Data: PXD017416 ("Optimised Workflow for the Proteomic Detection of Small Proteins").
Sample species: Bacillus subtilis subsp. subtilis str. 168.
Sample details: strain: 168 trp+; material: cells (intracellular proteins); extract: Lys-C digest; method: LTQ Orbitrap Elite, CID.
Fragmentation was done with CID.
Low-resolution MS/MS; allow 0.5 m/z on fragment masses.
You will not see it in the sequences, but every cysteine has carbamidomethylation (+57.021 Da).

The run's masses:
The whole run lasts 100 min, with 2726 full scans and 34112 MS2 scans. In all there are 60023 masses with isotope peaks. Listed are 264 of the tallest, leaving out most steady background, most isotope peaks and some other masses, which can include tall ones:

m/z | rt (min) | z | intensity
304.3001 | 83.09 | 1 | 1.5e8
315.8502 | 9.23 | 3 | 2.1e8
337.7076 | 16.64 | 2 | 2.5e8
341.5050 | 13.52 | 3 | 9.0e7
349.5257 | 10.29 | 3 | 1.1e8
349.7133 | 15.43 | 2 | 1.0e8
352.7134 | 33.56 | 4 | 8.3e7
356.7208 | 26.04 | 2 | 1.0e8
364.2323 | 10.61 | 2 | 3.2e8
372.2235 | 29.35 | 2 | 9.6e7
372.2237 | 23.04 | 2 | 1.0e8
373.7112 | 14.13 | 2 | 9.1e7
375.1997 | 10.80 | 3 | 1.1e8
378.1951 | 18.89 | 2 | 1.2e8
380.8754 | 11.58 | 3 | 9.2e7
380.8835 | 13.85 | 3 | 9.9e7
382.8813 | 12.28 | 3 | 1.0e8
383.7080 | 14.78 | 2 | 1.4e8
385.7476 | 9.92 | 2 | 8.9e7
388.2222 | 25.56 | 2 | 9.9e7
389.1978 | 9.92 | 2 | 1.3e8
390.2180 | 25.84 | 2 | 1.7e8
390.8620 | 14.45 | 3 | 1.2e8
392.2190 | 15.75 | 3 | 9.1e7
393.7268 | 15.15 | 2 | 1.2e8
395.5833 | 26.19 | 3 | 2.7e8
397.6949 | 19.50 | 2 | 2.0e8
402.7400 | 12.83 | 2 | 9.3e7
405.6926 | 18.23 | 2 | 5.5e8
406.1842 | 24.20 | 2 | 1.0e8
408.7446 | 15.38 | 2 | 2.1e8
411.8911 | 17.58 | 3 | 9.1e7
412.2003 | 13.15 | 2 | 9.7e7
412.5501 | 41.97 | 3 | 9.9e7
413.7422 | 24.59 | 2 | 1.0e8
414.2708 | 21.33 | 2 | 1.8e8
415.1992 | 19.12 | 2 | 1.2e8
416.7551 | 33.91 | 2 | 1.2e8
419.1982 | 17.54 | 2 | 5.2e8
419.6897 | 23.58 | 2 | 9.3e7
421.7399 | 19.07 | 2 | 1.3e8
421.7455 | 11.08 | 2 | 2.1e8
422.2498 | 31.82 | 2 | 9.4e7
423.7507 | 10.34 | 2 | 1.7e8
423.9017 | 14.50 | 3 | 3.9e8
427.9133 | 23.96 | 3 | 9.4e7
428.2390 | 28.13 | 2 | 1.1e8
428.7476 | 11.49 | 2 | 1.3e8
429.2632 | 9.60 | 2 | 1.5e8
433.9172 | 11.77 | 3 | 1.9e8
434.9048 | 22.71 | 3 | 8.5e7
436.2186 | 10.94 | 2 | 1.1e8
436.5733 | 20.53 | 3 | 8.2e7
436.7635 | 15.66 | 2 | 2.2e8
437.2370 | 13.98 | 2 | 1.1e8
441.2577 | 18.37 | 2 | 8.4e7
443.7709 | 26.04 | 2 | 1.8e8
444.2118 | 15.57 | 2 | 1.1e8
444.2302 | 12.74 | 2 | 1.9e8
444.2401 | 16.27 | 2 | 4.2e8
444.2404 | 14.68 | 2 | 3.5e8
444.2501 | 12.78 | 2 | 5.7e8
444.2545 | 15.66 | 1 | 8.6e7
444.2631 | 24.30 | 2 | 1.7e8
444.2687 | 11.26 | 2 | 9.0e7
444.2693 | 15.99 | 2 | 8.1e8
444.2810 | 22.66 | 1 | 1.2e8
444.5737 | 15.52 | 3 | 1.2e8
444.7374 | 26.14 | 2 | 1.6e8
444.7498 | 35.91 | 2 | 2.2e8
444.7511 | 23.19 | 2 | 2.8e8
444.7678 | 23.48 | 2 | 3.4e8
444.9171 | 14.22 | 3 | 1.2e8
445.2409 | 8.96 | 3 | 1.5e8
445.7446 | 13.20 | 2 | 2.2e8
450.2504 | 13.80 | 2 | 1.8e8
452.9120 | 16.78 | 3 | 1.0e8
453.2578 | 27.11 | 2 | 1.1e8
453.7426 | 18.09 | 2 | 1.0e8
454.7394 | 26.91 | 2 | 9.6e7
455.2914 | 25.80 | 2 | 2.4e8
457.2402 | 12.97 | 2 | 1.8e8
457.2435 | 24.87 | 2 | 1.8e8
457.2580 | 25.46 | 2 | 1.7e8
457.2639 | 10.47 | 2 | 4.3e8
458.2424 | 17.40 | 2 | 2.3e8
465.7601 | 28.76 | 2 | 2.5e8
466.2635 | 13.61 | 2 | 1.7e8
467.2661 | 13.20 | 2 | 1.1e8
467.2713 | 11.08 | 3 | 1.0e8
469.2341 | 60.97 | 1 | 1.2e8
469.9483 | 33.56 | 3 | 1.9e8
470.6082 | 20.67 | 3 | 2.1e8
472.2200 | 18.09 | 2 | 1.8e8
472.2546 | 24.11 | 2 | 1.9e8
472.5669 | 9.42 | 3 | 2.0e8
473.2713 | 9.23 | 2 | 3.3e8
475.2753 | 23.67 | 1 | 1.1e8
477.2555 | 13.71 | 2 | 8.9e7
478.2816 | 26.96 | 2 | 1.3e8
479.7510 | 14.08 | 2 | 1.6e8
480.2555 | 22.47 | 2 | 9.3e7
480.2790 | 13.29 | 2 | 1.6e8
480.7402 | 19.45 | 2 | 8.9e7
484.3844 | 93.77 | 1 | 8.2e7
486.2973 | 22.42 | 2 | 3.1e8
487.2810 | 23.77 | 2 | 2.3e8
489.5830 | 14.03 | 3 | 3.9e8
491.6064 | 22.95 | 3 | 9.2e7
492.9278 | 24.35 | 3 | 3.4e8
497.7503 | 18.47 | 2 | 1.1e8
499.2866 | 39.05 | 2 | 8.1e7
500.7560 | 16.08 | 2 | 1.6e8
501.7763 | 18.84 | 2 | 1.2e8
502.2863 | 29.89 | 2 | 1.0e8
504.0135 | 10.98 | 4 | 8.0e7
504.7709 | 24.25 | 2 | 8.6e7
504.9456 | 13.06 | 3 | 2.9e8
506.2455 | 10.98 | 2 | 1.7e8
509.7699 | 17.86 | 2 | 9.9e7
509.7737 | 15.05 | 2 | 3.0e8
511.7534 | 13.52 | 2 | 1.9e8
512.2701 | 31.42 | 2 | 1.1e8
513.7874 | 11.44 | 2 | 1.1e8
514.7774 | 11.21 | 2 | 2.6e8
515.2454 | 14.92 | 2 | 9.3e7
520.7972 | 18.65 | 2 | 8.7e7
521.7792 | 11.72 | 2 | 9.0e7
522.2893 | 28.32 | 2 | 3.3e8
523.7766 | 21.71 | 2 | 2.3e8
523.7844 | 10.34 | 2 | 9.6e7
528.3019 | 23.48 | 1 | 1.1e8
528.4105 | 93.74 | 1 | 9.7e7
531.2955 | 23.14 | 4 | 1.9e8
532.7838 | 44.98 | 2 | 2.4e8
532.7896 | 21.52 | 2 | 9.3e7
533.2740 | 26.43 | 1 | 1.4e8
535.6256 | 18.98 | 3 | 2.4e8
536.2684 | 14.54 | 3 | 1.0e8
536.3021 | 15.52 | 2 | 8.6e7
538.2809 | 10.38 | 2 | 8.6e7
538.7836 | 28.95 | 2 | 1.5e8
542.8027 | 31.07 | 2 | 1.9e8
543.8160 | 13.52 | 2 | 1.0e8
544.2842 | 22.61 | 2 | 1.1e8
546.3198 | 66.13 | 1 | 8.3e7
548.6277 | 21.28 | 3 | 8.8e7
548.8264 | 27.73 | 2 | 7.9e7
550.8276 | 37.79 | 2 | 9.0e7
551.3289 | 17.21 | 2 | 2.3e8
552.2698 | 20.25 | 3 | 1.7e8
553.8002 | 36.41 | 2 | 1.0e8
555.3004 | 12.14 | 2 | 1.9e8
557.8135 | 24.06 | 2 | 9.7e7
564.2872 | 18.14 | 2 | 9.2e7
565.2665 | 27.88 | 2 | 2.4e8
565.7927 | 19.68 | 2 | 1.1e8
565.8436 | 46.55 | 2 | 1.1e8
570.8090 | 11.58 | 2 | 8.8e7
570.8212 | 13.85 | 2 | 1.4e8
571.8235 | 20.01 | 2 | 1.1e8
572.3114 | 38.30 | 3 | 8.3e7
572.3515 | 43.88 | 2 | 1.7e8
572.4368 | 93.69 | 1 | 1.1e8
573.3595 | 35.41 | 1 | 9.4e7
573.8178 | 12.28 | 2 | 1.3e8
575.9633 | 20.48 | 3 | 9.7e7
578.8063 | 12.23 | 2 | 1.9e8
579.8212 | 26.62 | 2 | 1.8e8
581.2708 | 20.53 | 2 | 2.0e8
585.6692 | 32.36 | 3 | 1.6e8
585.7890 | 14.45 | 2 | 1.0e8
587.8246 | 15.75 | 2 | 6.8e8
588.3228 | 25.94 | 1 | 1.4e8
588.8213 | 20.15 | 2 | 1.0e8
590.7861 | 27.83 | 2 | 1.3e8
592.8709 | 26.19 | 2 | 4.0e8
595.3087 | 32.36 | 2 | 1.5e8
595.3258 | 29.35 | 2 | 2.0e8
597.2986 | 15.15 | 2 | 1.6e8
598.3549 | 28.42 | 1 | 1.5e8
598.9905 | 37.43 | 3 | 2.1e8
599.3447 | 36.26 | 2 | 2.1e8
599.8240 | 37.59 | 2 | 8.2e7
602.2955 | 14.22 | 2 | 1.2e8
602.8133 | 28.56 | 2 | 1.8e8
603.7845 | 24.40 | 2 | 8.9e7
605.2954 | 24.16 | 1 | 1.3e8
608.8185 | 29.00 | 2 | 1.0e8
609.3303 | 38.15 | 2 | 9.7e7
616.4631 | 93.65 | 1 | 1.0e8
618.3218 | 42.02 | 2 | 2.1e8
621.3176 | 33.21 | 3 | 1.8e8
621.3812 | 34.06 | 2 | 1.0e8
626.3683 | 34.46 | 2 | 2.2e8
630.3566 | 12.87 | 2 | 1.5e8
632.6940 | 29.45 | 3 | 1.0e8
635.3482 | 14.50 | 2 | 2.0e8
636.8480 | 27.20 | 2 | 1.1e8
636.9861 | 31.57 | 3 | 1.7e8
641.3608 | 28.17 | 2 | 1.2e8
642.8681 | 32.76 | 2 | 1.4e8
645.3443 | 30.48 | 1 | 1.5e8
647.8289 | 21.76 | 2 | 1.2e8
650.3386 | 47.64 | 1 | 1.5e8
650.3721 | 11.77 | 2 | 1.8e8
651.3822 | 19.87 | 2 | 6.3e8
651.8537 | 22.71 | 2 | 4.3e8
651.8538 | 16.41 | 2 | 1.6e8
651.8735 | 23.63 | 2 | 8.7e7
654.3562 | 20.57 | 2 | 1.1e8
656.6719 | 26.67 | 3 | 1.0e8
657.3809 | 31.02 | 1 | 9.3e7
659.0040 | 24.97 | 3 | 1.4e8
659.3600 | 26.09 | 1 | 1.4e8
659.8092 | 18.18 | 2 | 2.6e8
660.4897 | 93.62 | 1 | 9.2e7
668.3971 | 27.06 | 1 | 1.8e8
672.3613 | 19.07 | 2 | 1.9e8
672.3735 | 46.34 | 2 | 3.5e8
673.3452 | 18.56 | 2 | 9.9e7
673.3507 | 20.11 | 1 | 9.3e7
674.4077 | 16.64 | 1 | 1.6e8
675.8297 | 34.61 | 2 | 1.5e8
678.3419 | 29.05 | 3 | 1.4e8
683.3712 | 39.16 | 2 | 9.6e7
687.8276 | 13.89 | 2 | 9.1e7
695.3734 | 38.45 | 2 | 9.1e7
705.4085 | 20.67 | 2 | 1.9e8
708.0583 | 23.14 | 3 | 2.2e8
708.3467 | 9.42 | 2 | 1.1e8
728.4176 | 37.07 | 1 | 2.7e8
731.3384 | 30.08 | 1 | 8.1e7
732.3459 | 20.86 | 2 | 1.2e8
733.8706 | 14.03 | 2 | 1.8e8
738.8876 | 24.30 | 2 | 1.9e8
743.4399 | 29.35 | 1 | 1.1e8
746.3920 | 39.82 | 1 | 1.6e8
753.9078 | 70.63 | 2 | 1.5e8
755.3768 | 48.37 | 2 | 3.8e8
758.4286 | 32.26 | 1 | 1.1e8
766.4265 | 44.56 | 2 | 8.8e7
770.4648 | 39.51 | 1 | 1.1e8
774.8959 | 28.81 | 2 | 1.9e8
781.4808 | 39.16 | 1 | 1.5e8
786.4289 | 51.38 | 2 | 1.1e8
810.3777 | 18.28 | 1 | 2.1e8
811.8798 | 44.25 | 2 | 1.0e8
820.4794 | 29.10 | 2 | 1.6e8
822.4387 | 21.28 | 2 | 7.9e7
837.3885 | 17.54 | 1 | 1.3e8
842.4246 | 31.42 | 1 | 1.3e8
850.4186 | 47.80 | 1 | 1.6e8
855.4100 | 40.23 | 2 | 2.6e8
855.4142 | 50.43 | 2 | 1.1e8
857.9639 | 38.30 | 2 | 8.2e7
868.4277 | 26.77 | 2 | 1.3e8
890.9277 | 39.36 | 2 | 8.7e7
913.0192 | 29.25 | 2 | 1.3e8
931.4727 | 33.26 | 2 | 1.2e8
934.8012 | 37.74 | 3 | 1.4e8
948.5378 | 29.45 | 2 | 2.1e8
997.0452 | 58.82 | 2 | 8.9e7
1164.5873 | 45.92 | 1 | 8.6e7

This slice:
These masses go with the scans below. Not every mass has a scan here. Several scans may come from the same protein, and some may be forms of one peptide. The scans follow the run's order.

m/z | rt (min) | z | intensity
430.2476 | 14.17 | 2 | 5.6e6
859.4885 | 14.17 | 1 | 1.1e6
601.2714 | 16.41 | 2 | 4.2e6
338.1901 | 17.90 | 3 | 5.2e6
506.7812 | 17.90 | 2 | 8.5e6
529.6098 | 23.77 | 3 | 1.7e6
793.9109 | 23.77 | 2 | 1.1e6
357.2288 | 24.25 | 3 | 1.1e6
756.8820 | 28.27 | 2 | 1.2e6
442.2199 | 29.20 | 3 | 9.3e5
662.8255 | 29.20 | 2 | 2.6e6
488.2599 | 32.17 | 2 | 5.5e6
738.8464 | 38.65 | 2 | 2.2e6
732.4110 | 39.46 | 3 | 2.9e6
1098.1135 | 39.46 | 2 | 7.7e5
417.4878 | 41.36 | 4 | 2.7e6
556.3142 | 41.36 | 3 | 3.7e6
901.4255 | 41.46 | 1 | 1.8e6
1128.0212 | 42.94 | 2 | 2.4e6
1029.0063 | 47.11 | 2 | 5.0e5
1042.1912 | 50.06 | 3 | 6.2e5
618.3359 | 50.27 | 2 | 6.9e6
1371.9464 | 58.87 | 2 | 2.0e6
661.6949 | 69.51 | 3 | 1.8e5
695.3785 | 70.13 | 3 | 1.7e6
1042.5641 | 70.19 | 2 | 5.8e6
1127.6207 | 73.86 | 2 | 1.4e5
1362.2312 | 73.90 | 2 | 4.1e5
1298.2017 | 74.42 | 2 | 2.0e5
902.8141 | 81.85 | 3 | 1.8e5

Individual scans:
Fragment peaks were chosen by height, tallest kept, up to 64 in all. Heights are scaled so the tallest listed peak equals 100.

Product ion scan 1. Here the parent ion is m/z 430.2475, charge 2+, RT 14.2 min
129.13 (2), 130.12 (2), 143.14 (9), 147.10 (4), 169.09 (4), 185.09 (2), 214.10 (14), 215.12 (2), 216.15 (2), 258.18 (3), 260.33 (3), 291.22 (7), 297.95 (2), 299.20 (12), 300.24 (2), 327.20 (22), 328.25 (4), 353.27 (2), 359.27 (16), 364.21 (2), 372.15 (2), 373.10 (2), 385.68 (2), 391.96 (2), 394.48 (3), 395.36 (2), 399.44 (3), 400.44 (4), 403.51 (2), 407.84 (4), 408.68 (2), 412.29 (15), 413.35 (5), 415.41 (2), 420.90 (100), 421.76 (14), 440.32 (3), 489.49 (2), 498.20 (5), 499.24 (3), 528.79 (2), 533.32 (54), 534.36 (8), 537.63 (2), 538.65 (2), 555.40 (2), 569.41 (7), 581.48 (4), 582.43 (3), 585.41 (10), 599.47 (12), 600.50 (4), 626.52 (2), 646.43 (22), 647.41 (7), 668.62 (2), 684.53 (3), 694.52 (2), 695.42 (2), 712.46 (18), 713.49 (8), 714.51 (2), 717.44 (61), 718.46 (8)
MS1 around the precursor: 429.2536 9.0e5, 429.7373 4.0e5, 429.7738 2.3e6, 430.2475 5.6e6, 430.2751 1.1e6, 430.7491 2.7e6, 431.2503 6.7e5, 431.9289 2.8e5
Top candidate: AAAIIEGSK
Certainty: very strong, 99%
From: Phosphoribosylamine--glycine ligase (purD, P12039)
Fragment annotation:
143.14: b2+
147.10: y1+
214.10: b3+
291.22: y3+
299.20: a4+
327.20: b4+
359.27: y7++
412.29: a5+
420.90: precursor-H2O++
440.32: b5+
533.32: y5+
534.36: y5+ M+1
569.41: b6+
646.43: y6+
647.41: y6+ M+1
717.44: y7+
718.46: y7+ M+1

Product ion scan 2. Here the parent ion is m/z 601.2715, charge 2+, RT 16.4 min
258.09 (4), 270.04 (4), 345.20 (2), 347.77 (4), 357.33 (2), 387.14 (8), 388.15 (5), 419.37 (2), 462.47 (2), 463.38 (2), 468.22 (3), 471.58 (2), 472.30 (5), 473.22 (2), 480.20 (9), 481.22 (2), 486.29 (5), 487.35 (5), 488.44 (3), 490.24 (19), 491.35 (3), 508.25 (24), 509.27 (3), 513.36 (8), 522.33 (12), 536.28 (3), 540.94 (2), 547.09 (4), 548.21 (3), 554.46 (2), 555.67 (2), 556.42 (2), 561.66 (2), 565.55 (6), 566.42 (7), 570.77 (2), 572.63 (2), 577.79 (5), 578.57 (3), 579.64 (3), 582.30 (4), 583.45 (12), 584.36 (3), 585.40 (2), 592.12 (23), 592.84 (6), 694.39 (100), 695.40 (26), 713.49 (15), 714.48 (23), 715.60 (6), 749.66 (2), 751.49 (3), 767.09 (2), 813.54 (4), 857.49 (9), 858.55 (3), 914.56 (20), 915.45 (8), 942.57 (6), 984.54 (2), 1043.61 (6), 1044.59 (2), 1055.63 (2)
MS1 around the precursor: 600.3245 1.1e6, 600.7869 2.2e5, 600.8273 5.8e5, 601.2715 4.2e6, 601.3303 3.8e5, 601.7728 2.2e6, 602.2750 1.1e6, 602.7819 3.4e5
Top candidate: ASEGYPESYAK
Certainty: very strong, 99%
From: Phosphoribosylamine--glycine ligase (purD, P12039)
Fragment annotation:
345.20: b4+
347.77: y6++
468.22: y4+
480.20: a5+
490.24: b5-H2O+
491.35: b5-H2O+ M+1
508.25: b5+
509.27: b5+ M+1
513.36: y9-H2O++
522.33: y9++
592.12: precursor-H2O++
694.39: y6+
695.40: y6+ M+1
857.49: y7+
858.55: y7+ M+1
914.56: y8+
915.45: y8+ M+1
984.54: b9+
1043.61: y9+
1044.59: y9+ M+1

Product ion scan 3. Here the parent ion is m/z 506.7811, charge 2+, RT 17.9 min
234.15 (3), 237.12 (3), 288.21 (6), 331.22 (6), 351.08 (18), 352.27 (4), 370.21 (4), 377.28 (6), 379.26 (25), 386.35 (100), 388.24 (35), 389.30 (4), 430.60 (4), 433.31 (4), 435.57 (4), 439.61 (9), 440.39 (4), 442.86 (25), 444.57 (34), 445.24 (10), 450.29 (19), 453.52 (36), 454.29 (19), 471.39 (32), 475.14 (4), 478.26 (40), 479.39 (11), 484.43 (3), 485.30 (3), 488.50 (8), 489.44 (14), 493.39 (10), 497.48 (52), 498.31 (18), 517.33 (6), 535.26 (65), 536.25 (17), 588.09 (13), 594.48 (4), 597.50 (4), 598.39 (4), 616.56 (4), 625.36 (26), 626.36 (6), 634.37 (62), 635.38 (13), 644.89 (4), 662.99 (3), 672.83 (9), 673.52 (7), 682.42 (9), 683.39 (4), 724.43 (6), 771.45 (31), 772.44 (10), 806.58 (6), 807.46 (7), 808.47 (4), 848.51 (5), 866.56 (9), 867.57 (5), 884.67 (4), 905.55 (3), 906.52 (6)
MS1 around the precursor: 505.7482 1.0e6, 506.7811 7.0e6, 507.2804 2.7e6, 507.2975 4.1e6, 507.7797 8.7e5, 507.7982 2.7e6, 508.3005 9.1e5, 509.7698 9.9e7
Top candidate: AGLHVFGPSK
Certainty: very strong, 99%
From: Phosphoribosylamine--glycine ligase (purD, P12039)
Fragment annotation:
234.15: y2+
331.22: y3+
370.21: y4-H2O+
379.26: b4+
386.35: y7++
388.24: y4+
389.30: y4+ M+1
442.86: y8++
450.29: a5+
471.39: y9++
478.26: b5+
479.39: b5+ M+1
497.48: precursor-H2O++
517.33: y5-H2O+
535.26: y5+
536.25: y5+ M+1
625.36: b6+
626.36: b6+ M+1
634.37: y6+
635.38: y6+ M+1
682.42: b7+
683.39: b7+ M+1
771.45: y7+
772.44: y7+ M+1
848.51: b9-H2O+
866.56: b9+

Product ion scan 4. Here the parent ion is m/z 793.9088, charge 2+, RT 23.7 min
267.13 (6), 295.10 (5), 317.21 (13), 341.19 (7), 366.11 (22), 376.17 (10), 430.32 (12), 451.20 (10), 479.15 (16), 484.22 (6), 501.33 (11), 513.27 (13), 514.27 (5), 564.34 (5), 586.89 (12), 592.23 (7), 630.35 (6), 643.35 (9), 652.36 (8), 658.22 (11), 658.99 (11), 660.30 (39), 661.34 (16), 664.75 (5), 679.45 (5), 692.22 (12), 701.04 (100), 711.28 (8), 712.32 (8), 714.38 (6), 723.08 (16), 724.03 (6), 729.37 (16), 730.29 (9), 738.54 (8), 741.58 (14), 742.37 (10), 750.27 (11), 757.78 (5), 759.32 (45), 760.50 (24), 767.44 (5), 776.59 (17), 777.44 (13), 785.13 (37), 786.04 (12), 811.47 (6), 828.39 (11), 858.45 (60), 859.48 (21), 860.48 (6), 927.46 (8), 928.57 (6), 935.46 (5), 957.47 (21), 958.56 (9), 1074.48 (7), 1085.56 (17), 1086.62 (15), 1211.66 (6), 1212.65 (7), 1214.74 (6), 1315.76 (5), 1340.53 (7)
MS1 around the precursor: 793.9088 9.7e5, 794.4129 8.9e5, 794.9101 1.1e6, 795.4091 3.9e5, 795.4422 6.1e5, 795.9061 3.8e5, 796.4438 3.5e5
Top candidate: AAETEQVVVFHAGTK
Certainty: very strong, 99%
From: Phosphoribosylamine--glycine ligase (purD, P12039)
Fragment annotation:
376.17: y4+
479.15: y9++
484.22: b5-H2O+
513.27: y5+
514.27: y5+ M+1
630.35: b6+
643.35: y6-NH3+
658.22: y12++
660.30: y6+
661.34: y6+ M+1
711.28: b7-H2O+
723.08: y13++
729.37: b7+
730.29: b7+ M+1
759.32: y7+
760.50: y7+ M+1
785.13: precursor-H2O++
811.47: b8-NH3+
828.39: b8+
858.45: y8+
859.48: y8+ M+1
927.46: b9+
928.57: b9+ M+1
957.47: y9+
958.56: y9+ M+1
1074.48: b10+
1085.56: y10+
1211.66: b11+
1214.74: y11+
1315.76: y12+

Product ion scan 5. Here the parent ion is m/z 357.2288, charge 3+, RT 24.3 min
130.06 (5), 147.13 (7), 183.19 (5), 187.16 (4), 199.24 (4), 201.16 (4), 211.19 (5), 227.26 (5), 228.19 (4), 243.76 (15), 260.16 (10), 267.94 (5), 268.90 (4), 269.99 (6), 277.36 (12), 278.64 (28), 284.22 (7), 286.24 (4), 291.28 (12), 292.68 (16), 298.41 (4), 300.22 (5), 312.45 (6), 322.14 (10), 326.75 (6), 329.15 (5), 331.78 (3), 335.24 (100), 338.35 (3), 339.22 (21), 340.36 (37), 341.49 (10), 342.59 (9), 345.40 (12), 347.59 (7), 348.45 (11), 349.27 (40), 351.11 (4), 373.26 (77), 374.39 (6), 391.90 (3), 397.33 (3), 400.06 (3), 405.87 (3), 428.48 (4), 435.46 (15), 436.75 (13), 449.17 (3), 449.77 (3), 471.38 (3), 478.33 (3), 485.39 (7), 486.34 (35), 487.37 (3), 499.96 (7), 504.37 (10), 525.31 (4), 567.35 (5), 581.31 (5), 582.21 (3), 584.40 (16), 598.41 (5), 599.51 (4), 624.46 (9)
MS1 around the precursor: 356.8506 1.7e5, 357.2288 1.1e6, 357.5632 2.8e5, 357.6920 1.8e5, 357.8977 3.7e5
Top candidate: AERNLLLIK
Certainty: very strong, 99%
From: Large ribosomal subunit protein uL3 (rplC, P42920)
Fragment annotation:
147.13: y1+
201.16: b2+
243.76: y4++
260.16: y2+
292.68: b5++
300.22: y5++
329.15: a3+
339.22: b3-H2O+
340.36: b6-H2O++
349.27: b6++
373.26: y3+
374.39: y3+ M+1
435.46: y7++
486.34: y4+
487.37: y4+ M+1
584.40: b5+

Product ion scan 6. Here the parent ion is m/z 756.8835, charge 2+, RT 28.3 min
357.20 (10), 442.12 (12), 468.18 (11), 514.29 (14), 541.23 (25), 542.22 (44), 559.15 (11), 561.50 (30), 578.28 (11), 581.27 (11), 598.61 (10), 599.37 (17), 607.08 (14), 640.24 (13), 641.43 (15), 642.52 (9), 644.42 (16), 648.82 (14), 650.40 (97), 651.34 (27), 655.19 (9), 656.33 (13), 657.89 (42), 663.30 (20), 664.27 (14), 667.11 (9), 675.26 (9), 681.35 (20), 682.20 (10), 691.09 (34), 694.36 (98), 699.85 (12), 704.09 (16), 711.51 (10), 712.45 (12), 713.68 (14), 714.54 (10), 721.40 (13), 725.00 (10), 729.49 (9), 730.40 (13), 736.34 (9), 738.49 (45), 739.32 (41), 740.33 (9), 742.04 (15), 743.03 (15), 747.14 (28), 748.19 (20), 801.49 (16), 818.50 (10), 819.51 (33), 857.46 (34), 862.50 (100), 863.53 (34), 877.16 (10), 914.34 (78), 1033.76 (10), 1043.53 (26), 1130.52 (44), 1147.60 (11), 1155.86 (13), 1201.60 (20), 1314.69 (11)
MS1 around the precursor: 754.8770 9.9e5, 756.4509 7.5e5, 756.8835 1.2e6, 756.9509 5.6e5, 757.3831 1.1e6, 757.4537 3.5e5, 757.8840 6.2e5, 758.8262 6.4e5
Compared with scan 2, the neutral mass is about 311.22 Da heavier. Recurring here: that scan's y4+, y6+, y7+, y8+ and y9+. Shifted by that mass: that scan's b4+ to 656.33 (b7+ here), b5+ to 819.51 (b8+ here).
Top candidate: VVLASEGYPESYAK
Certainty: very strong, 99%
From: Phosphoribosylamine--glycine ligase (purD, P12039)
Fragment annotation:
468.18: y4+
599.37: b6+
656.33: b7+
657.89: y12++
694.36: y6+
801.49: b8-H2O+
819.51: b8+
857.46: y7+
914.34: y8+
1043.53: y9+
1130.52: y10+
1201.60: y11+
1314.69: y12+

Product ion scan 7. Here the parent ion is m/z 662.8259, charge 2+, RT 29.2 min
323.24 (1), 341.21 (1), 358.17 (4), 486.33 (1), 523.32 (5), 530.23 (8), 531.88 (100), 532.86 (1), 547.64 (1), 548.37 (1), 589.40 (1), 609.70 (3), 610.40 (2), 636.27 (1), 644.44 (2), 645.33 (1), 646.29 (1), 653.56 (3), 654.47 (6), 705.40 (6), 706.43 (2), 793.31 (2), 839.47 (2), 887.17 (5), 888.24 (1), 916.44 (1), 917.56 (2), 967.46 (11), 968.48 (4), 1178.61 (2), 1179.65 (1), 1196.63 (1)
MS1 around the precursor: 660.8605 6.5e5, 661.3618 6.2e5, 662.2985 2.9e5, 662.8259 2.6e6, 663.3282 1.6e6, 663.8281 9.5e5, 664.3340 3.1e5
Top candidate: FDIRFCQPNK
Certainty: very strong, 99%
From: S-ribosylhomocysteine lyase (luxS, O34667)
Fragment annotation:
486.33: y4+
531.88: y8++
839.47: b6+
967.46: b7+
968.48: b7+ M+1
1178.61: b9+
1179.65: b9+ M+1

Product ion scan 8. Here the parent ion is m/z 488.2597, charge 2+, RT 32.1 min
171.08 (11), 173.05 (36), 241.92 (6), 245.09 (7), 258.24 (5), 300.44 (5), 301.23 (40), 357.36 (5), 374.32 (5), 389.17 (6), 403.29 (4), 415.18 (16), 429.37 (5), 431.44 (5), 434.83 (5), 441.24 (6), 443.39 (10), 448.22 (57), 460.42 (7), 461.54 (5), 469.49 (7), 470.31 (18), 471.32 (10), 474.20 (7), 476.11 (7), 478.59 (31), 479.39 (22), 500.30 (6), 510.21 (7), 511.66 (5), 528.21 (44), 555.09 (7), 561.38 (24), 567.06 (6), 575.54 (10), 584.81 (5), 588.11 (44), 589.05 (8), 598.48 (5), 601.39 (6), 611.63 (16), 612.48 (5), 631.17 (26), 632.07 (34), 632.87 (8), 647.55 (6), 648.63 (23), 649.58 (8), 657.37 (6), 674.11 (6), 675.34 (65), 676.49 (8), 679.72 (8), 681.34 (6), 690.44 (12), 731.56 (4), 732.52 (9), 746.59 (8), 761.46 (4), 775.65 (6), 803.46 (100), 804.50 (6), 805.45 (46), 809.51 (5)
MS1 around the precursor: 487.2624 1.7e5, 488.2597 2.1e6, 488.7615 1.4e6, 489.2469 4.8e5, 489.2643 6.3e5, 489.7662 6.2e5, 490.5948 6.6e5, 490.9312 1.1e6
Top candidate: AVDEIFKPG
Certainty: very strong, 99%
From: Phosphoribosylamine--glycine ligase (purD, P12039)
Fragment annotation:
171.08: b2+
173.05: y2+
258.24: a3+
301.23: y3+
415.18: b4+
448.22: y4+
500.30: a5+
510.21: b5-H2O+
528.21: b5+
561.38: y5+
657.37: b6-H2O+
675.34: b6+
676.49: b6+ M+1
690.44: y6+
803.46: b7+
804.50: b7+ M+1
805.45: y7+

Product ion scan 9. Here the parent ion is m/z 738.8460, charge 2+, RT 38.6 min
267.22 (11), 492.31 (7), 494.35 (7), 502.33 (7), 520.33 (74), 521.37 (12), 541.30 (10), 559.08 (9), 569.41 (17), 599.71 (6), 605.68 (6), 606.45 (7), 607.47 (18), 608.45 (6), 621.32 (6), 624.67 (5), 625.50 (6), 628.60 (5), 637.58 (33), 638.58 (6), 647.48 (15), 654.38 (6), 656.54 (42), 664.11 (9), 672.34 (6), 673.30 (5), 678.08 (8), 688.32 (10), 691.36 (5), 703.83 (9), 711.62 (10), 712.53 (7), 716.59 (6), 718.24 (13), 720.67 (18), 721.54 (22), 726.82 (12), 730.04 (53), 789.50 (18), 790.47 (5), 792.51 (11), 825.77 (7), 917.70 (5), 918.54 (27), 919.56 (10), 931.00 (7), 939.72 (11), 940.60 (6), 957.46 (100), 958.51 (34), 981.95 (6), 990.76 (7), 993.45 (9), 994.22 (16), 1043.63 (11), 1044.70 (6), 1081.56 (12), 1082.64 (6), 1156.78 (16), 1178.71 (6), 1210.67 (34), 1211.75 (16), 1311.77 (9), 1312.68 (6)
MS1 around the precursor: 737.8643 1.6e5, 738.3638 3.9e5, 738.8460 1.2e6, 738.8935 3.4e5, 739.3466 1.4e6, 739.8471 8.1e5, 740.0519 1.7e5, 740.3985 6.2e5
Top candidate: KYDIPTAEYETF
Certainty: very strong, 99%
From: Phosphoribosylamine--glycine ligase (purD, P12039)
Fragment annotation:
267.22: y2+
492.31: a4+
502.33: b4-H2O+
520.33: b4+
521.37: b4+ M+1
541.30: y4-H2O+ or b9++
656.54: b11++
688.32: y5+
730.04: precursor-H2O++
789.50: b7+
790.47: b7+ M+1
918.54: b8+
919.56: b8+ M+1
957.46: y8+
958.51: y8+ M+1
1081.56: b9+
1082.64: b9+ M+1
1210.67: b10+
1211.75: b10+ M+1
1311.77: b11+
1312.68: b11+ M+1

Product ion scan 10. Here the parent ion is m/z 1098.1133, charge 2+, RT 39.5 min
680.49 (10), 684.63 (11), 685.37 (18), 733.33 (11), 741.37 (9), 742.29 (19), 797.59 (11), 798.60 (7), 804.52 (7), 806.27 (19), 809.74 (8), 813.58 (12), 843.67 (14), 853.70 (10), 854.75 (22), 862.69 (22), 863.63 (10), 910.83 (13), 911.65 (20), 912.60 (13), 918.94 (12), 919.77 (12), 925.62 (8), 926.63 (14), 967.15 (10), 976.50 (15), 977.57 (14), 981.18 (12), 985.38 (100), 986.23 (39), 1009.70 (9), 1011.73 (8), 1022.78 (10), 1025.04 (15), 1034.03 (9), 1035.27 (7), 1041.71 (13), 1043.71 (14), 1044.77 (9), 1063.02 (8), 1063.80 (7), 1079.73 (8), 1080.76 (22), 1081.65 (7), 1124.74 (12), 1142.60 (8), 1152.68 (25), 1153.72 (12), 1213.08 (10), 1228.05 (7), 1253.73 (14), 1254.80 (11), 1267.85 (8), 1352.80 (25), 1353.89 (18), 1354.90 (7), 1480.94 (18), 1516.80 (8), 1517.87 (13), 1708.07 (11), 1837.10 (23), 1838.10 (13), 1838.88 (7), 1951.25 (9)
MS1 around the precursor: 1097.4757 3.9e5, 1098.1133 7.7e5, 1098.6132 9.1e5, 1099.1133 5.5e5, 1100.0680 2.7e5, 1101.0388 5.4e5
Top candidate: LLPGRMGGEQITVQNLEIVK
Certainty: very strong, 99%
From: Large ribosomal subunit protein uL3 (rplC, P42920)
Fragment annotation:
843.67: y7+
854.75: b16++
911.65: b9+
912.60: b9+ M+1
925.62: y8-NH3+
985.38: y18++
1041.71: y19++
1043.71: y9+
1044.77: y9+ M+1
1124.74: a11+
1152.68: b11+
1153.72: b11+ M+1
1253.73: b12+
1254.80: b12+ M+1
1267.85: y11-NH3+
1352.80: b13+
1353.89: b13+ M+1
1480.94: b14+
1708.07: b16+
1837.10: b17+
1838.10: b17+ M+1

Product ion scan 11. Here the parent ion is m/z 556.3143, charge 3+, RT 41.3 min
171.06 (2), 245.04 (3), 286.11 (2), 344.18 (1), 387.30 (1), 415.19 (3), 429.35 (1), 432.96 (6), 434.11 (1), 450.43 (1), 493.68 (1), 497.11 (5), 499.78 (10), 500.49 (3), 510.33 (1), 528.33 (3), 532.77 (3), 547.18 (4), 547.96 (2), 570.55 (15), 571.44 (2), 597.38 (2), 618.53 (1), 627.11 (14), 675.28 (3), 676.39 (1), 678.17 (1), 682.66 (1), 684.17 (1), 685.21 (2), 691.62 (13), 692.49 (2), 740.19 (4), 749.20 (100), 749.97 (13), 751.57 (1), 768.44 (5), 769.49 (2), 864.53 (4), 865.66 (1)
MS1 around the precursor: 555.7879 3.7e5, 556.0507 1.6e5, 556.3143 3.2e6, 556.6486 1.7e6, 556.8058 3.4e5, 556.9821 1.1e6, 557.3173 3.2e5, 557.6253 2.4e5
Against scan 8, the neutral mass is about 691.42 Da heavier. Recurring here: scan 8's b4+, b5+ and b6+. Moved by the same mass: scan 8's y2+ to 864.53 (y7+ here).
Top candidate: AVDEIFKPGLFFRK
Certainty: very strong, 99%
From: Phosphoribosylamine--glycine ligase (purD, P12039)
Fragment annotation:
415.19: b4+
432.96: y7++
497.11: y8++
499.78: y12+++
528.33: b5+
532.77: y13+++
570.55: y9++
627.11: y10++
675.28: b6+
676.39: b6+ M+1
691.62: y11++
749.20: y12++
864.53: y7+
865.66: y7+ M+1

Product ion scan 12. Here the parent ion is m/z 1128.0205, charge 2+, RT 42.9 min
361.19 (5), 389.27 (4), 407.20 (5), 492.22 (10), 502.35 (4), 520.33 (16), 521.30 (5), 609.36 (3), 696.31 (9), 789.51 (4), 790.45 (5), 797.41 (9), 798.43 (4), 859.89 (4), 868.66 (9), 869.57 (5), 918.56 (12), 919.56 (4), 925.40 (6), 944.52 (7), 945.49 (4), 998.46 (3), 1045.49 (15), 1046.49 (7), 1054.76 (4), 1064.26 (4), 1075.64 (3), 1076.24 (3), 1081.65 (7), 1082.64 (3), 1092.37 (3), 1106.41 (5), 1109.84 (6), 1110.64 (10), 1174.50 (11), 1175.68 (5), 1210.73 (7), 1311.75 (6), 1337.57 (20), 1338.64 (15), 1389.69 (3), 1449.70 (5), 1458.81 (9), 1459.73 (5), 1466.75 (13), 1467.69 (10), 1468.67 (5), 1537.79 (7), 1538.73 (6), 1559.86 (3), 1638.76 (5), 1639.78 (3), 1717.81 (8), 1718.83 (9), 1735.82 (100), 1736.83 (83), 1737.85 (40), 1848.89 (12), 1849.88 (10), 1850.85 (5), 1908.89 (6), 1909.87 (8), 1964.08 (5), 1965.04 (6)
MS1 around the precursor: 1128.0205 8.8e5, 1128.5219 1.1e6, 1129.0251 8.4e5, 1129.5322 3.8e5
Relative to scan 9, this peptide measures about 778.35 Da heavier. The peaks in common include that scan's b4+, b7+, b8+, b9+, b10+ and b11+. Moved by the same mass: that scan's y2+ to 1045.49 (y9+ here), y5+ to 1466.75 (y12+ here), y8+ to 1735.82 (y15+ here).
Top candidate: KYDIPTAEYETFTSFDEAK
Certainty: very strong, 99%
From: Phosphoribosylamine--glycine ligase (purD, P12039)
Fragment annotation:
389.27: b3-H2O+
407.20: b3+
492.22: a4+
502.35: b4-H2O+
520.33: b4+
521.30: b4+ M+1
609.36: y5+
696.31: y6+
789.51: b7+
797.41: y7+
798.43: y7+ M+1
868.66: y15++
918.56: b8+
919.56: b8+ M+1
944.52: y8+
945.49: y8+ M+1
1045.49: y9+
1046.49: y9+ M+1
1064.26: y18++
1081.65: b9+
1082.64: b9+ M+1
1174.50: y10+
1175.68: y10+ M+1
1210.73: b10+
1311.75: b11+
1337.57: y11+
1338.64: y11+ M+1
1449.70: y12-NH3+
1458.81: b12+
1459.73: b12+ M+1
1466.75: y12+
1467.69: y12+ M+1
1537.79: y13+
1538.73: y13+ M+1
1559.86: b13+
1638.76: y14+
1639.78: y14+ M+1
1717.81: y15-H2O+
1718.83: y15-NH3+
1735.82: y15+
1736.83: y15+ M+1
1848.89: y16+
1849.88: y16+ M+1
1908.89: b16+
1909.87: b16+ M+1
1964.08: y17+
1965.04: y17+ M+1

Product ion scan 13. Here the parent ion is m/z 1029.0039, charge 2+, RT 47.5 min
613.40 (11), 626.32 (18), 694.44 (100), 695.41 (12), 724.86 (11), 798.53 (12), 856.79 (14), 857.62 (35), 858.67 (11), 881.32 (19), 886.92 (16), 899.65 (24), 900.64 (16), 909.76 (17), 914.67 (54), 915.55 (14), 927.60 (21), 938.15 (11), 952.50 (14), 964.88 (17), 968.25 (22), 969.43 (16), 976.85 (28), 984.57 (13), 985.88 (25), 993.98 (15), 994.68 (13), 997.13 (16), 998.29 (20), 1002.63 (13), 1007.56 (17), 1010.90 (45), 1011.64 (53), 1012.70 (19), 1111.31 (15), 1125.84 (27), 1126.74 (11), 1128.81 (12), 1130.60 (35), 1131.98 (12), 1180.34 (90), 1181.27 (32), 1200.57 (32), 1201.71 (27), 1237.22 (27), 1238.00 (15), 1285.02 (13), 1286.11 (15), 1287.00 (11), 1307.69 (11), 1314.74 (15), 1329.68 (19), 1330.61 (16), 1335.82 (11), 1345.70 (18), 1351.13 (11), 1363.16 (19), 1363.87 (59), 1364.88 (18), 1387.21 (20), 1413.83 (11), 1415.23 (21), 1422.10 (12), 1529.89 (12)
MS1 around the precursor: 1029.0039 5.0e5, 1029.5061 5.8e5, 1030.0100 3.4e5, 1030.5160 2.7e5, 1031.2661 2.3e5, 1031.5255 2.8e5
Relative to scan 6, the neutral mass is about 544.24 Da heavier. The peaks in common include that scan's y6+, y7+, y8+, y10+ and y12+. Moved by the same mass: that scan's b7+ to 1200.57 (b13+ here), b8+ to 1363.87 (b14+ here).
Top candidate: DTAAVSVVLASEGYPESYAK
Certainty: strong, 90%
From: Phosphoribosylamine--glycine ligase (purD, P12039)
Fragment annotation:
626.32: b7-H2O+
694.44: y6+
695.41: y6+ M+1
856.79: b9+
857.62: y7+
858.67: y7+ M+1
914.67: y8+
915.55: y8+ M+1
927.60: b10+
1130.60: y10+
1200.57: b13+
1314.74: y12+
1345.70: b14-H2O+
1363.87: b14+
1364.88: b14+ M+1
1413.83: y13+

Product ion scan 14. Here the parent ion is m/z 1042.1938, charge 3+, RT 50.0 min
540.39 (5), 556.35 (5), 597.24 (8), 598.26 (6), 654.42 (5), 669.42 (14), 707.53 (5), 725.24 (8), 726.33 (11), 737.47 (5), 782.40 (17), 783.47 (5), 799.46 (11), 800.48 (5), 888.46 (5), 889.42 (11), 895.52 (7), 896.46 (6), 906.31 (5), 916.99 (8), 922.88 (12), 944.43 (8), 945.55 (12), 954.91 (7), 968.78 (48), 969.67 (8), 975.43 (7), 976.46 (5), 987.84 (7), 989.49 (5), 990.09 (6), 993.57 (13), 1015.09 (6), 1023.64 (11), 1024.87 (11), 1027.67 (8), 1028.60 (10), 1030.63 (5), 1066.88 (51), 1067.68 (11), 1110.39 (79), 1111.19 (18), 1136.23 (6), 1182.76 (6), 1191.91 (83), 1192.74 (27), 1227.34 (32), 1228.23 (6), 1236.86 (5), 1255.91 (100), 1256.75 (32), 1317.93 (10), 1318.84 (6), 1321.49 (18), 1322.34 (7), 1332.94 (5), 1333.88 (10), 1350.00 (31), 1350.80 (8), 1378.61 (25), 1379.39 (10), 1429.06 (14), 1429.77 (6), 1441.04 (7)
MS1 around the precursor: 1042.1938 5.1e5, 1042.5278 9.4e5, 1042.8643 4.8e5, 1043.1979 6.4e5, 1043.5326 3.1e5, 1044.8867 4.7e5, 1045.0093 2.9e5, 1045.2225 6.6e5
Top candidate: GPNTGGMGAYSPVPQISEETVRHAVETIVK
Certainty: strong, 90%
From: Phosphoribosylamine--glycine ligase (purD, P12039)
Fragment annotation:
597.24: b7-H2O+
725.24: b9-H2O+
726.33: b9-NH3+
888.46: b10-H2O+
889.42: b10-NH3+ or b26+++
906.31: b10+
922.88: b27+++
968.78: y17++
975.43: b11-H2O+
993.57: b11+ or b29+++
1066.88: y19++
1110.39: y20++
1191.91: y21++
1227.34: y22++
1255.91: y23++
1321.49: y24++
1350.00: y25++
1378.61: y26++
1429.06: y27++

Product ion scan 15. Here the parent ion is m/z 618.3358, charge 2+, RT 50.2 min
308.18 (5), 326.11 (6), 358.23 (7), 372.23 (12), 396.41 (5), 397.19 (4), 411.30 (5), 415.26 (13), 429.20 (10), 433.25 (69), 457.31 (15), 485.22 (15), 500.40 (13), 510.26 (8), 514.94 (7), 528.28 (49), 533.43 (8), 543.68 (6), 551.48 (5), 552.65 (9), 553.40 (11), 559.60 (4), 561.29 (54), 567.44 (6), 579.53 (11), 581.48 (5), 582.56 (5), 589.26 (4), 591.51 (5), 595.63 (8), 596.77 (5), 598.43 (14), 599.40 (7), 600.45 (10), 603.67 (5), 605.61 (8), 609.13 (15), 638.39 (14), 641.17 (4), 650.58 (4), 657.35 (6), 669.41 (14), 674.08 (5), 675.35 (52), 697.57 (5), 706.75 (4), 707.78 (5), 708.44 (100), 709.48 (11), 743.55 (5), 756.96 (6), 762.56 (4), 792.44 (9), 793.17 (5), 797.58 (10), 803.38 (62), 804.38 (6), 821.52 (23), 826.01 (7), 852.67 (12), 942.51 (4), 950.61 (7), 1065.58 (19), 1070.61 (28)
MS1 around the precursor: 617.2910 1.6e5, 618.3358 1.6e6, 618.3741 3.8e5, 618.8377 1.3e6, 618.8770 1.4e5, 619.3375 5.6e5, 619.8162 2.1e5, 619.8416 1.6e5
Against scan 8, this peptide measures about 260.15 Da heavier. Recurring here: scan 8's b5+, b6+ and b7+. Moved by the same mass: that scan's y2+ to 433.25 (y4+ here), y3+ to 561.29 (y5+ here), y4+ to 708.44 (y6+ here), y5+ to 821.52 (y7+ here), y6+ to 950.61 (y8+ here).
Top candidate: AVDEIFKPGLF
Certainty: very strong, 99%
From: Phosphoribosylamine--glycine ligase (purD, P12039)
Fragment annotation:
411.30: y7++
415.26: b4+ or y4-H2O+
433.25: y4+
510.26: b5-H2O+
528.28: b5+
533.43: y9++
561.29: y5+
657.35: b6-H2O+
675.35: b6+
708.44: y6+
709.48: y6+ M+1
803.38: b7+
821.52: y7+
950.61: y8+
1065.58: y9+
1070.61: b10+

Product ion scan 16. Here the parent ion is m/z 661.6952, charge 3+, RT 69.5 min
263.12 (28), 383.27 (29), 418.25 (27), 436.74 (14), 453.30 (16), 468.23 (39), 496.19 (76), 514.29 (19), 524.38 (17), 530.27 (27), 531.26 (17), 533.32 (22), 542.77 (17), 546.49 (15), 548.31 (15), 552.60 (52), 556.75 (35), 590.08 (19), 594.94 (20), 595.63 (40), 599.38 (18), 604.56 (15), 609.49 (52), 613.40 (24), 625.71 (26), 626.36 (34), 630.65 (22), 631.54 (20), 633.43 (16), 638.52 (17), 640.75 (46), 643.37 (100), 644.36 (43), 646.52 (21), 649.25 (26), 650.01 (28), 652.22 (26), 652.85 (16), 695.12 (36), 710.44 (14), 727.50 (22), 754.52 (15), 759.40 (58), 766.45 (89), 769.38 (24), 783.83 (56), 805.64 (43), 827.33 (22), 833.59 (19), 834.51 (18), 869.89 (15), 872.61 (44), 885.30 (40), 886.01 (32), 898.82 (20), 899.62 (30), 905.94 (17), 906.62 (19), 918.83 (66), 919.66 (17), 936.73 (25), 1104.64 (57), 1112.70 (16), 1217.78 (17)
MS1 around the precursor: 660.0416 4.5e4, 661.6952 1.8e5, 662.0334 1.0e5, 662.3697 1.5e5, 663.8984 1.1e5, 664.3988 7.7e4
Top candidate: IVGPEVPLIEGLVDEFEK
Certainty: very strong, 99%
From: Phosphoribosylamine--glycine ligase (purD, P12039)
Fragment annotation:
496.19: b5+
524.38: b10++ or y9-H2O++
533.32: y9++
552.60: y4+
590.08: y10++
595.63: b6+
609.49: b12++
646.52: y11++
650.01: b13-H2O++
695.12: y12++
766.45: y6+
805.64: b8+
886.01: y16++
918.83: b9+ or b17++
936.73: y8+
1104.64: b11+
1217.78: b12+

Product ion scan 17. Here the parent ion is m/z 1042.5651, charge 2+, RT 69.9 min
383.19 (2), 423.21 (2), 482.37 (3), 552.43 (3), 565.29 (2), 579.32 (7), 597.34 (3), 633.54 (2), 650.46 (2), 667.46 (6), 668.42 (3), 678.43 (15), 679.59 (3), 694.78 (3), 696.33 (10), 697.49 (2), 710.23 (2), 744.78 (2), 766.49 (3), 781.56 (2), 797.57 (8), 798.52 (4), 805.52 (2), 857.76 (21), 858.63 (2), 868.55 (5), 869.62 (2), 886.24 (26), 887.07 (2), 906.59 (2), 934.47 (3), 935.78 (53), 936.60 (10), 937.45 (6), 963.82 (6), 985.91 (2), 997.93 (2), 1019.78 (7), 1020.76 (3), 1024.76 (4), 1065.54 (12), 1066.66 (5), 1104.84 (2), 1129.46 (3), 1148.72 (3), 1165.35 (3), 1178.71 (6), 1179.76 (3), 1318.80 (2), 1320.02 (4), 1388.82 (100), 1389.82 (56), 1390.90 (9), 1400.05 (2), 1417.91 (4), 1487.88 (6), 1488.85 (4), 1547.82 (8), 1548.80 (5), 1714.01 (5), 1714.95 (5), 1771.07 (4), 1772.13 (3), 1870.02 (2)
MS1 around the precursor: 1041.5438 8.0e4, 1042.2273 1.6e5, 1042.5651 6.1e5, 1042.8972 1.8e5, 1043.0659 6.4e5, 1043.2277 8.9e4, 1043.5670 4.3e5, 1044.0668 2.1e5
Relative to scan 16, the neutral mass is about 101.05 Da heavier. Shared peaks include scan 16's y4+, y6+, y8+ and y16++. Moved by the same mass: scan 16's b5+ to 597.34 (b6+ here), b6+ to 696.33 (b7+ here), b8+ to 906.59 (b9+ here), b12+ to 1318.80 (b13+ here).
Top candidate: TIVGPEVPLIEGLVDEFEK
Certainty: very strong, 99%
From: Phosphoribosylamine--glycine ligase (purD, P12039)
Fragment annotation:
552.43: y4+
579.32: b6-H2O+
597.34: b6+
650.46: y5-NH3+
667.46: y5+
678.43: b7-H2O+
679.59: b7-H2O+ M+1
696.33: b7+
697.49: b7+ M+1
766.49: y6+
857.76: y15++
886.24: y16++
906.59: b9+
935.78: y17++
936.60: y8+
937.45: y8+ M+1
1019.78: b10+
1020.76: b10+ M+1
1065.54: y9+
1066.66: y9+ M+1
1148.72: b11+
1178.71: y10+
1179.76: y10+ M+1
1318.80: b13+
1388.82: y12+
1389.82: y12+ M+1
1400.05: b14-H2O+
1417.91: b14+
1487.88: y13+
1488.85: y13+ M+1
1714.01: y15+
1714.95: y15+ M+1
1771.07: y16+
1772.13: y16+ M+1
1870.02: y17+

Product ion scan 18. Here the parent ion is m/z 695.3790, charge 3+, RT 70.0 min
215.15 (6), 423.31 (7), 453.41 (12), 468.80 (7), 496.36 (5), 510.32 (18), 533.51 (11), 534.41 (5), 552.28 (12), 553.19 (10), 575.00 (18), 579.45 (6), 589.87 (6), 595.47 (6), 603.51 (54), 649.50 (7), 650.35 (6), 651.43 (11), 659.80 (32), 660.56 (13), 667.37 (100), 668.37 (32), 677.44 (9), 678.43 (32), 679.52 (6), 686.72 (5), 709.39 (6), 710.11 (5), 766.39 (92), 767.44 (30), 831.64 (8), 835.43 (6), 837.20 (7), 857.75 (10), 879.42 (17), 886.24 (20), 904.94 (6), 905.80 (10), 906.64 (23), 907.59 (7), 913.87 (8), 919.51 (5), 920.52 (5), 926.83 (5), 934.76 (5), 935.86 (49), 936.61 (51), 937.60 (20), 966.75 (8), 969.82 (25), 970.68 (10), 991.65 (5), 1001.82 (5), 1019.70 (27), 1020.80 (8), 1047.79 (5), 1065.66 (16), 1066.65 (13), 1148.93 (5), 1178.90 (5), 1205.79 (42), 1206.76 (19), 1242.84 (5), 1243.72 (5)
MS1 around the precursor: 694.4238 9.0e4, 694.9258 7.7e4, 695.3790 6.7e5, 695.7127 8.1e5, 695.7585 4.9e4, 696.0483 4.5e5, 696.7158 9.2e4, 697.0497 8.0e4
The same neutral mass as scan 17, at another charge and at about the same time. Shared peaks include scan 17's y4+, y5+, y6+, y8+, y9+, y15++, y16++ and y17++.
Top candidate: TIVGPEVPLIEGLVDEFEK
Certainty: very strong, 99%
From: Phosphoribosylamine--glycine ligase (purD, P12039)
Fragment annotation:
215.15: b2+
423.31: y3+
468.80: y8++
510.32: b10++
533.51: y9++
552.28: y4+
575.00: b11++
579.45: b6-H2O+
589.87: y10++
603.51: b12++
659.80: b13++
667.37: y5+
668.37: y5+ M+1
678.43: b7-H2O+
679.52: b7-H2O+ M+1
766.39: y6+
767.44: y6+ M+1
831.64: b16++
857.75: y15++
879.42: y7+
886.24: y16++
906.64: b9+
907.59: b9+ M+1
919.51: y8-NH3+
935.86: y17++
936.61: y8+
937.60: y8+ M+1
969.82: b18++
1019.70: b10+
1020.80: b10+ M+1
1065.66: y9+
1066.65: y9+ M+1
1205.79: b12+
1206.76: b12+ M+1

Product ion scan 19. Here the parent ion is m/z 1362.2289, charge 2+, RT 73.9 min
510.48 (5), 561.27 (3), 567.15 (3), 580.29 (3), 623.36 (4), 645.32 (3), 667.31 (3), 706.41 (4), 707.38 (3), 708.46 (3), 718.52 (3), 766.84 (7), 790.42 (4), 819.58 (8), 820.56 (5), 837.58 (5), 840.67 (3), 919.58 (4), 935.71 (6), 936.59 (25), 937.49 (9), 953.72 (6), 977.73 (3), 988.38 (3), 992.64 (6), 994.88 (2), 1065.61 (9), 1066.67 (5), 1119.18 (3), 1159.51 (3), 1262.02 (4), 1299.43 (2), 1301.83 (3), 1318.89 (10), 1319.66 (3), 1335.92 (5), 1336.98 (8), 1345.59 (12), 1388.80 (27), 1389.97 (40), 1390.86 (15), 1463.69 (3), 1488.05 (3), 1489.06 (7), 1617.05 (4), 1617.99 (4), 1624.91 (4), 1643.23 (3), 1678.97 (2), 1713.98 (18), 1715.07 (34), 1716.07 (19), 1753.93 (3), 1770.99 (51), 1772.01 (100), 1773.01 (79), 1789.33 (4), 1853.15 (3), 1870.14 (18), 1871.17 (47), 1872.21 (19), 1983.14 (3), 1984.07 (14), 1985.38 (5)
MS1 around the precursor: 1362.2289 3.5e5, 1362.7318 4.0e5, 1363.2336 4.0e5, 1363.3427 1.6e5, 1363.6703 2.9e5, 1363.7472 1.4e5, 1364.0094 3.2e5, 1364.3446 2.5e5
Relative to scan 17, the neutral mass is about 639.33 Da heavier. The peaks in common include that scan's y5+, y9+, y12+, y13+, y15+, y16+ and y17+. Shifted by that mass: that scan's b7+ to 1335.92 (b13+ here).
Top candidate: QNQVGLTIVGPEVPLIEGLVDEFEK
Certainty: strong, 90%
From: Phosphoribosylamine--glycine ligase (purD, P12039)
Fragment annotation:
510.48: b5-NH3+
623.36: b6-NH3+
667.31: y5+
837.58: b8-NH3+
919.58: y8-NH3+
936.59: y8+ or b9-NH3+
953.72: b9+
992.64: b10-H2O+
1065.61: y9+
1066.67: y9+ M+1
1318.89: b13-NH3+
1335.92: b13+
1388.80: y12+
1488.05: y13+
1617.05: y14+
1617.99: y14+ M+1
1713.98: y15+
1753.93: y16-NH3+
1770.99: y16+
1853.15: y17-NH3+
1870.14: y17+
1983.14: y18+

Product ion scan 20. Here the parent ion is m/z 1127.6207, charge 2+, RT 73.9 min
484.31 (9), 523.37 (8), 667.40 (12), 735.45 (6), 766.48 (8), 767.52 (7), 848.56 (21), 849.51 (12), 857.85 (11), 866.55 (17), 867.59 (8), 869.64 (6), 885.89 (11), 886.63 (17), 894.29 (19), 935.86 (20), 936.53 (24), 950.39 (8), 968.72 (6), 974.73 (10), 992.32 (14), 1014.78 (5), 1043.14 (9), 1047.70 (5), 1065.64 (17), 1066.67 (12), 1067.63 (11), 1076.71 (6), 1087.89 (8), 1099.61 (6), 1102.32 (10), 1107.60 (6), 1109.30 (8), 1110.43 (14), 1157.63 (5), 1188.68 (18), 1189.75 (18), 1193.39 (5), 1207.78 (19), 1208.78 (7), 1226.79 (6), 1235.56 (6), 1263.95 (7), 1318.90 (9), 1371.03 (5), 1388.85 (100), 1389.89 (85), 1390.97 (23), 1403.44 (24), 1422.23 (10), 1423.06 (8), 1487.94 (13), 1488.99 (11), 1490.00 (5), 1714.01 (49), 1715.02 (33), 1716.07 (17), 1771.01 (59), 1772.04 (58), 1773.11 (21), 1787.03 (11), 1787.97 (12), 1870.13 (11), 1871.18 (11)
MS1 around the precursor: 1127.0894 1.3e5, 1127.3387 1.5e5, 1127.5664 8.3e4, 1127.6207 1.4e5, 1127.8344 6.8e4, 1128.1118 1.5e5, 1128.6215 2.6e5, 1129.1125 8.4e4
Against scan 17, the neutral mass is about 170.11 Da heavier. The peaks in common include that scan's y9+, y12+, y13+, y15+, y15++, y16+, y17+ and y17++. Moved by the same mass: scan 17's b6+ to 767.52 (b8+ here), b7+ to 866.55 (b9+ here), b9+ to 1076.71 (b11+ here), b10+ to 1189.75 (b12+ here), b11+ to 1318.90 (b13+ here).
Top candidate: GLTIVGPEVPLIEGLVDEFEK
Certainty: strong, 90%
From: Phosphoribosylamine--glycine ligase (purD, P12039)
Fragment annotation:
484.31: b5+
523.37: b6-H2O+
667.40: y5+
735.45: y13-H2O++
766.48: y6+
767.52: b8+
848.56: b9-H2O+
849.51: b9-H2O+ M+1
857.85: y15++
866.55: b9+
867.59: b9+ M+1
935.86: y17++
936.53: y8+
992.32: y18++
1047.70: y9-H2O+
1065.64: y9+
1066.67: y9+ M+1
1076.71: b11+
1189.75: b12+
1318.90: b13+
1388.85: y12+
1389.89: y12+ M+1
1487.94: y13+
1488.99: b15+
1490.00: b15+ M+1
1714.01: y15+
1715.02: y15+ M+1
1771.01: y16+
1772.04: y16+ M+1
1870.13: y17+
1871.18: y17+ M+1

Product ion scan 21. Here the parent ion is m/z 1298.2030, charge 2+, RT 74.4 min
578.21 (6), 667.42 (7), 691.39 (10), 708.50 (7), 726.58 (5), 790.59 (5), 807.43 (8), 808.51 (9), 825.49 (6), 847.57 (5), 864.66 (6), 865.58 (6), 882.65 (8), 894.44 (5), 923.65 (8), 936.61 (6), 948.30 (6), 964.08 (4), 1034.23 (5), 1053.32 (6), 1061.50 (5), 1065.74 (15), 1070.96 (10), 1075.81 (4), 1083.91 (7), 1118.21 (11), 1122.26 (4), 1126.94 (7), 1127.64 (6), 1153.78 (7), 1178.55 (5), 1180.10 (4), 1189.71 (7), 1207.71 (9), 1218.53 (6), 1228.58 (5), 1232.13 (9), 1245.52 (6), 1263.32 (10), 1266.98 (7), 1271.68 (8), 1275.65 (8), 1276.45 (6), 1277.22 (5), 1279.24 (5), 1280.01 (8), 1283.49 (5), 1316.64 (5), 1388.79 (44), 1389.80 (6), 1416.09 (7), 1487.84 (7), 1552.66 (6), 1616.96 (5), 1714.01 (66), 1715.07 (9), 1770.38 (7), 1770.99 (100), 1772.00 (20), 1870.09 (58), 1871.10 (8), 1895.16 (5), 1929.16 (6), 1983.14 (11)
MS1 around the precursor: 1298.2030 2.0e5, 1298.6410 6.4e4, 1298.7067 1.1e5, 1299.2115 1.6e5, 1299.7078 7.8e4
Compared with scan 19, the neutral mass is about 128.05 Da lighter. The peaks in common include scan 19's y9+, y12+, y13+, y14+, y15+, y16+, y17+ and y18+. Moved by the same mass: scan 19's b9+ to 825.49 (b8+ here), b13+ to 1207.71 (b12+ here).
Top candidate: NQVGLTIVGPEVPLIEGLVDEFEK
Certainty: very strong, 99%
From: Phosphoribosylamine--glycine ligase (purD, P12039)
Fragment annotation:
667.42: y5+
708.50: b7-H2O+
726.58: b7+
807.43: b8-H2O+
808.51: b8-NH3+
825.49: b8+
864.66: b9-H2O+
882.65: b9+
936.61: y8+
1065.74: y9+
1127.64: y21++
1178.55: y10+
1189.71: b12-H2O+
1207.71: b12+
1388.79: y12+
1389.80: y12+ M+1
1487.84: y13+
1616.96: y14+
1714.01: y15+
1715.07: y15+ M+1
1770.99: y16+
1772.00: y16+ M+1
1870.09: y17+
1871.10: y17+ M+1
1929.16: b19+
1983.14: y18+

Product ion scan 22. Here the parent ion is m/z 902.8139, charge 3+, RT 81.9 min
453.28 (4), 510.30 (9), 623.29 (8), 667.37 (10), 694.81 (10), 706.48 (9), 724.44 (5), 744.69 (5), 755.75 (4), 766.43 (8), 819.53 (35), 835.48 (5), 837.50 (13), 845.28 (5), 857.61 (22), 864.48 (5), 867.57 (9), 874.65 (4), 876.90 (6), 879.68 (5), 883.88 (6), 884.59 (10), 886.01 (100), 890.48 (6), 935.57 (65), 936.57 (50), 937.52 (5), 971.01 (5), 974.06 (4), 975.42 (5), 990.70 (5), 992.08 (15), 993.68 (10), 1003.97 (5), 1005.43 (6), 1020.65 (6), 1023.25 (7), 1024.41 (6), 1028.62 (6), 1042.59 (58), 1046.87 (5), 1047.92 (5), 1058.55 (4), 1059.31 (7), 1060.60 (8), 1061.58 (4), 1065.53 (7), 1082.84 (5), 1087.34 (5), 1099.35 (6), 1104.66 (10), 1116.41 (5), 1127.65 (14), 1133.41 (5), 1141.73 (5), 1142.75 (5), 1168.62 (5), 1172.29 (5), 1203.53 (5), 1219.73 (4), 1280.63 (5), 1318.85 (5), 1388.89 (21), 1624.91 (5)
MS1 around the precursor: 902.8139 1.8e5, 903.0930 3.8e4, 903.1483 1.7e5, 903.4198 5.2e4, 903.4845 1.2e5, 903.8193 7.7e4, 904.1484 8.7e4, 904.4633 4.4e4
Relative to scan 19, the neutral mass is about 17.02 Da lighter. The peaks in common include scan 19's y5+, y9+ and y12+. Shifted by that mass: scan 19's b13+ to 1318.85.
Top candidate: (pyro)-QNQVGLTIVGPEVPLIEGLVDEFEK
Certainty: very strong, 99%
From: Phosphoribosylamine--glycine ligase (purD, P12039)
Fragment annotation:
453.28: b4+
510.30: b5+
623.29: b6+
667.37: y5+
694.81: y12++
706.48: b7-H2O+
724.44: b7+
744.69: y13++
766.43: y6+
819.53: b8-H2O+
837.50: b8+
857.61: y15++
886.01: y16++ or b17++
935.57: y17++
936.57: y8+ or b9+
971.01: b19++
992.08: y18++
993.68: b10+
1020.65: b20++
1042.59: y19++
1065.53: y9+
1099.35: y20++
1127.65: y21++
1142.75: b22++
1219.73: b12+
1280.63: b24++
1318.85: b13+
1388.89: y12+
1624.91: b16-NH3+

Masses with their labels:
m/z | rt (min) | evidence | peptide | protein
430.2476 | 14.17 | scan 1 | AAAIIEGSK | purD
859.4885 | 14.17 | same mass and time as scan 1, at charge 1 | AAAIIEGSK | purD
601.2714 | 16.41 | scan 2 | ASEGYPESYAK | purD
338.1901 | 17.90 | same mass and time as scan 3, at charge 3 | AGLHVFGPSK | purD
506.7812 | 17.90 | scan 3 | AGLHVFGPSK | purD
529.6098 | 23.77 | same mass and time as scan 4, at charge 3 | AAETEQVVVFHAGTK | purD
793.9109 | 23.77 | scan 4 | AAETEQVVVFHAGTK | purD
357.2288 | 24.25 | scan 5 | AERNLLLIK | rplC
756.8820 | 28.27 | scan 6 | VVLASEGYPESYAK | purD
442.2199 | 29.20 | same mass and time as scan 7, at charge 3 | FDIRFCQPNK | luxS
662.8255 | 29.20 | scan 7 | FDIRFCQPNK | luxS
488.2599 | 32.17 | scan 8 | AVDEIFKPG | purD
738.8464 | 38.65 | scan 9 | KYDIPTAEYETF | purD
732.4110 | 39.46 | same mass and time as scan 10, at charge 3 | LLPGRMGGEQITVQNLEIVK | rplC
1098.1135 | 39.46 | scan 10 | LLPGRMGGEQITVQNLEIVK | rplC
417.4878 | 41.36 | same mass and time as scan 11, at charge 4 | AVDEIFKPGLFFRK | purD
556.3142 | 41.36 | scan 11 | AVDEIFKPGLFFRK | purD
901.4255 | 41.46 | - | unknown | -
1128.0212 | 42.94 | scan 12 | KYDIPTAEYETFTSFDEAK | purD
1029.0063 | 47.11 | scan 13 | DTAAVSVVLASEGYPESYAK | purD
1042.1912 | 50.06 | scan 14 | GPNTGGMGAYSPVPQISEETVRHAVETIVK | purD
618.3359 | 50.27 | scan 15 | AVDEIFKPGLF | purD
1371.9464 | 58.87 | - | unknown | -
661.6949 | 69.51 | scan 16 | IVGPEVPLIEGLVDEFEK | purD
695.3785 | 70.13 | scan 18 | TIVGPEVPLIEGLVDEFEK | purD
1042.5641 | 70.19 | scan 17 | TIVGPEVPLIEGLVDEFEK | purD
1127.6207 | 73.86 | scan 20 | GLTIVGPEVPLIEGLVDEFEK | purD
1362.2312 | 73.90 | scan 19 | QNQVGLTIVGPEVPLIEGLVDEFEK | purD
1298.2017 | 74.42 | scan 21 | NQVGLTIVGPEVPLIEGLVDEFEK | purD
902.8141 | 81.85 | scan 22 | (pyro)-QNQVGLTIVGPEVPLIEGLVDEFEK | purD

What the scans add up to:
- Scans 1, 2, 3, 4, 6, 8, 9, 11, 12, 13, 14, 15, 16, 17, 18, 19, 20, 21 and 22: 17 peptides of Phosphoribosylamine--glycine ligase (purD, P12039). These scans cover residues 60-103, 112-130, 222-251, 323-342, 350-364 and 397-410 of its 422 residues.
- Scans 5 and 10: 2 peptides of Large ribosomal subunit protein uL3 (rplC, P42920). These scans cover residues 159-178 and 181-189 of its 209 residues.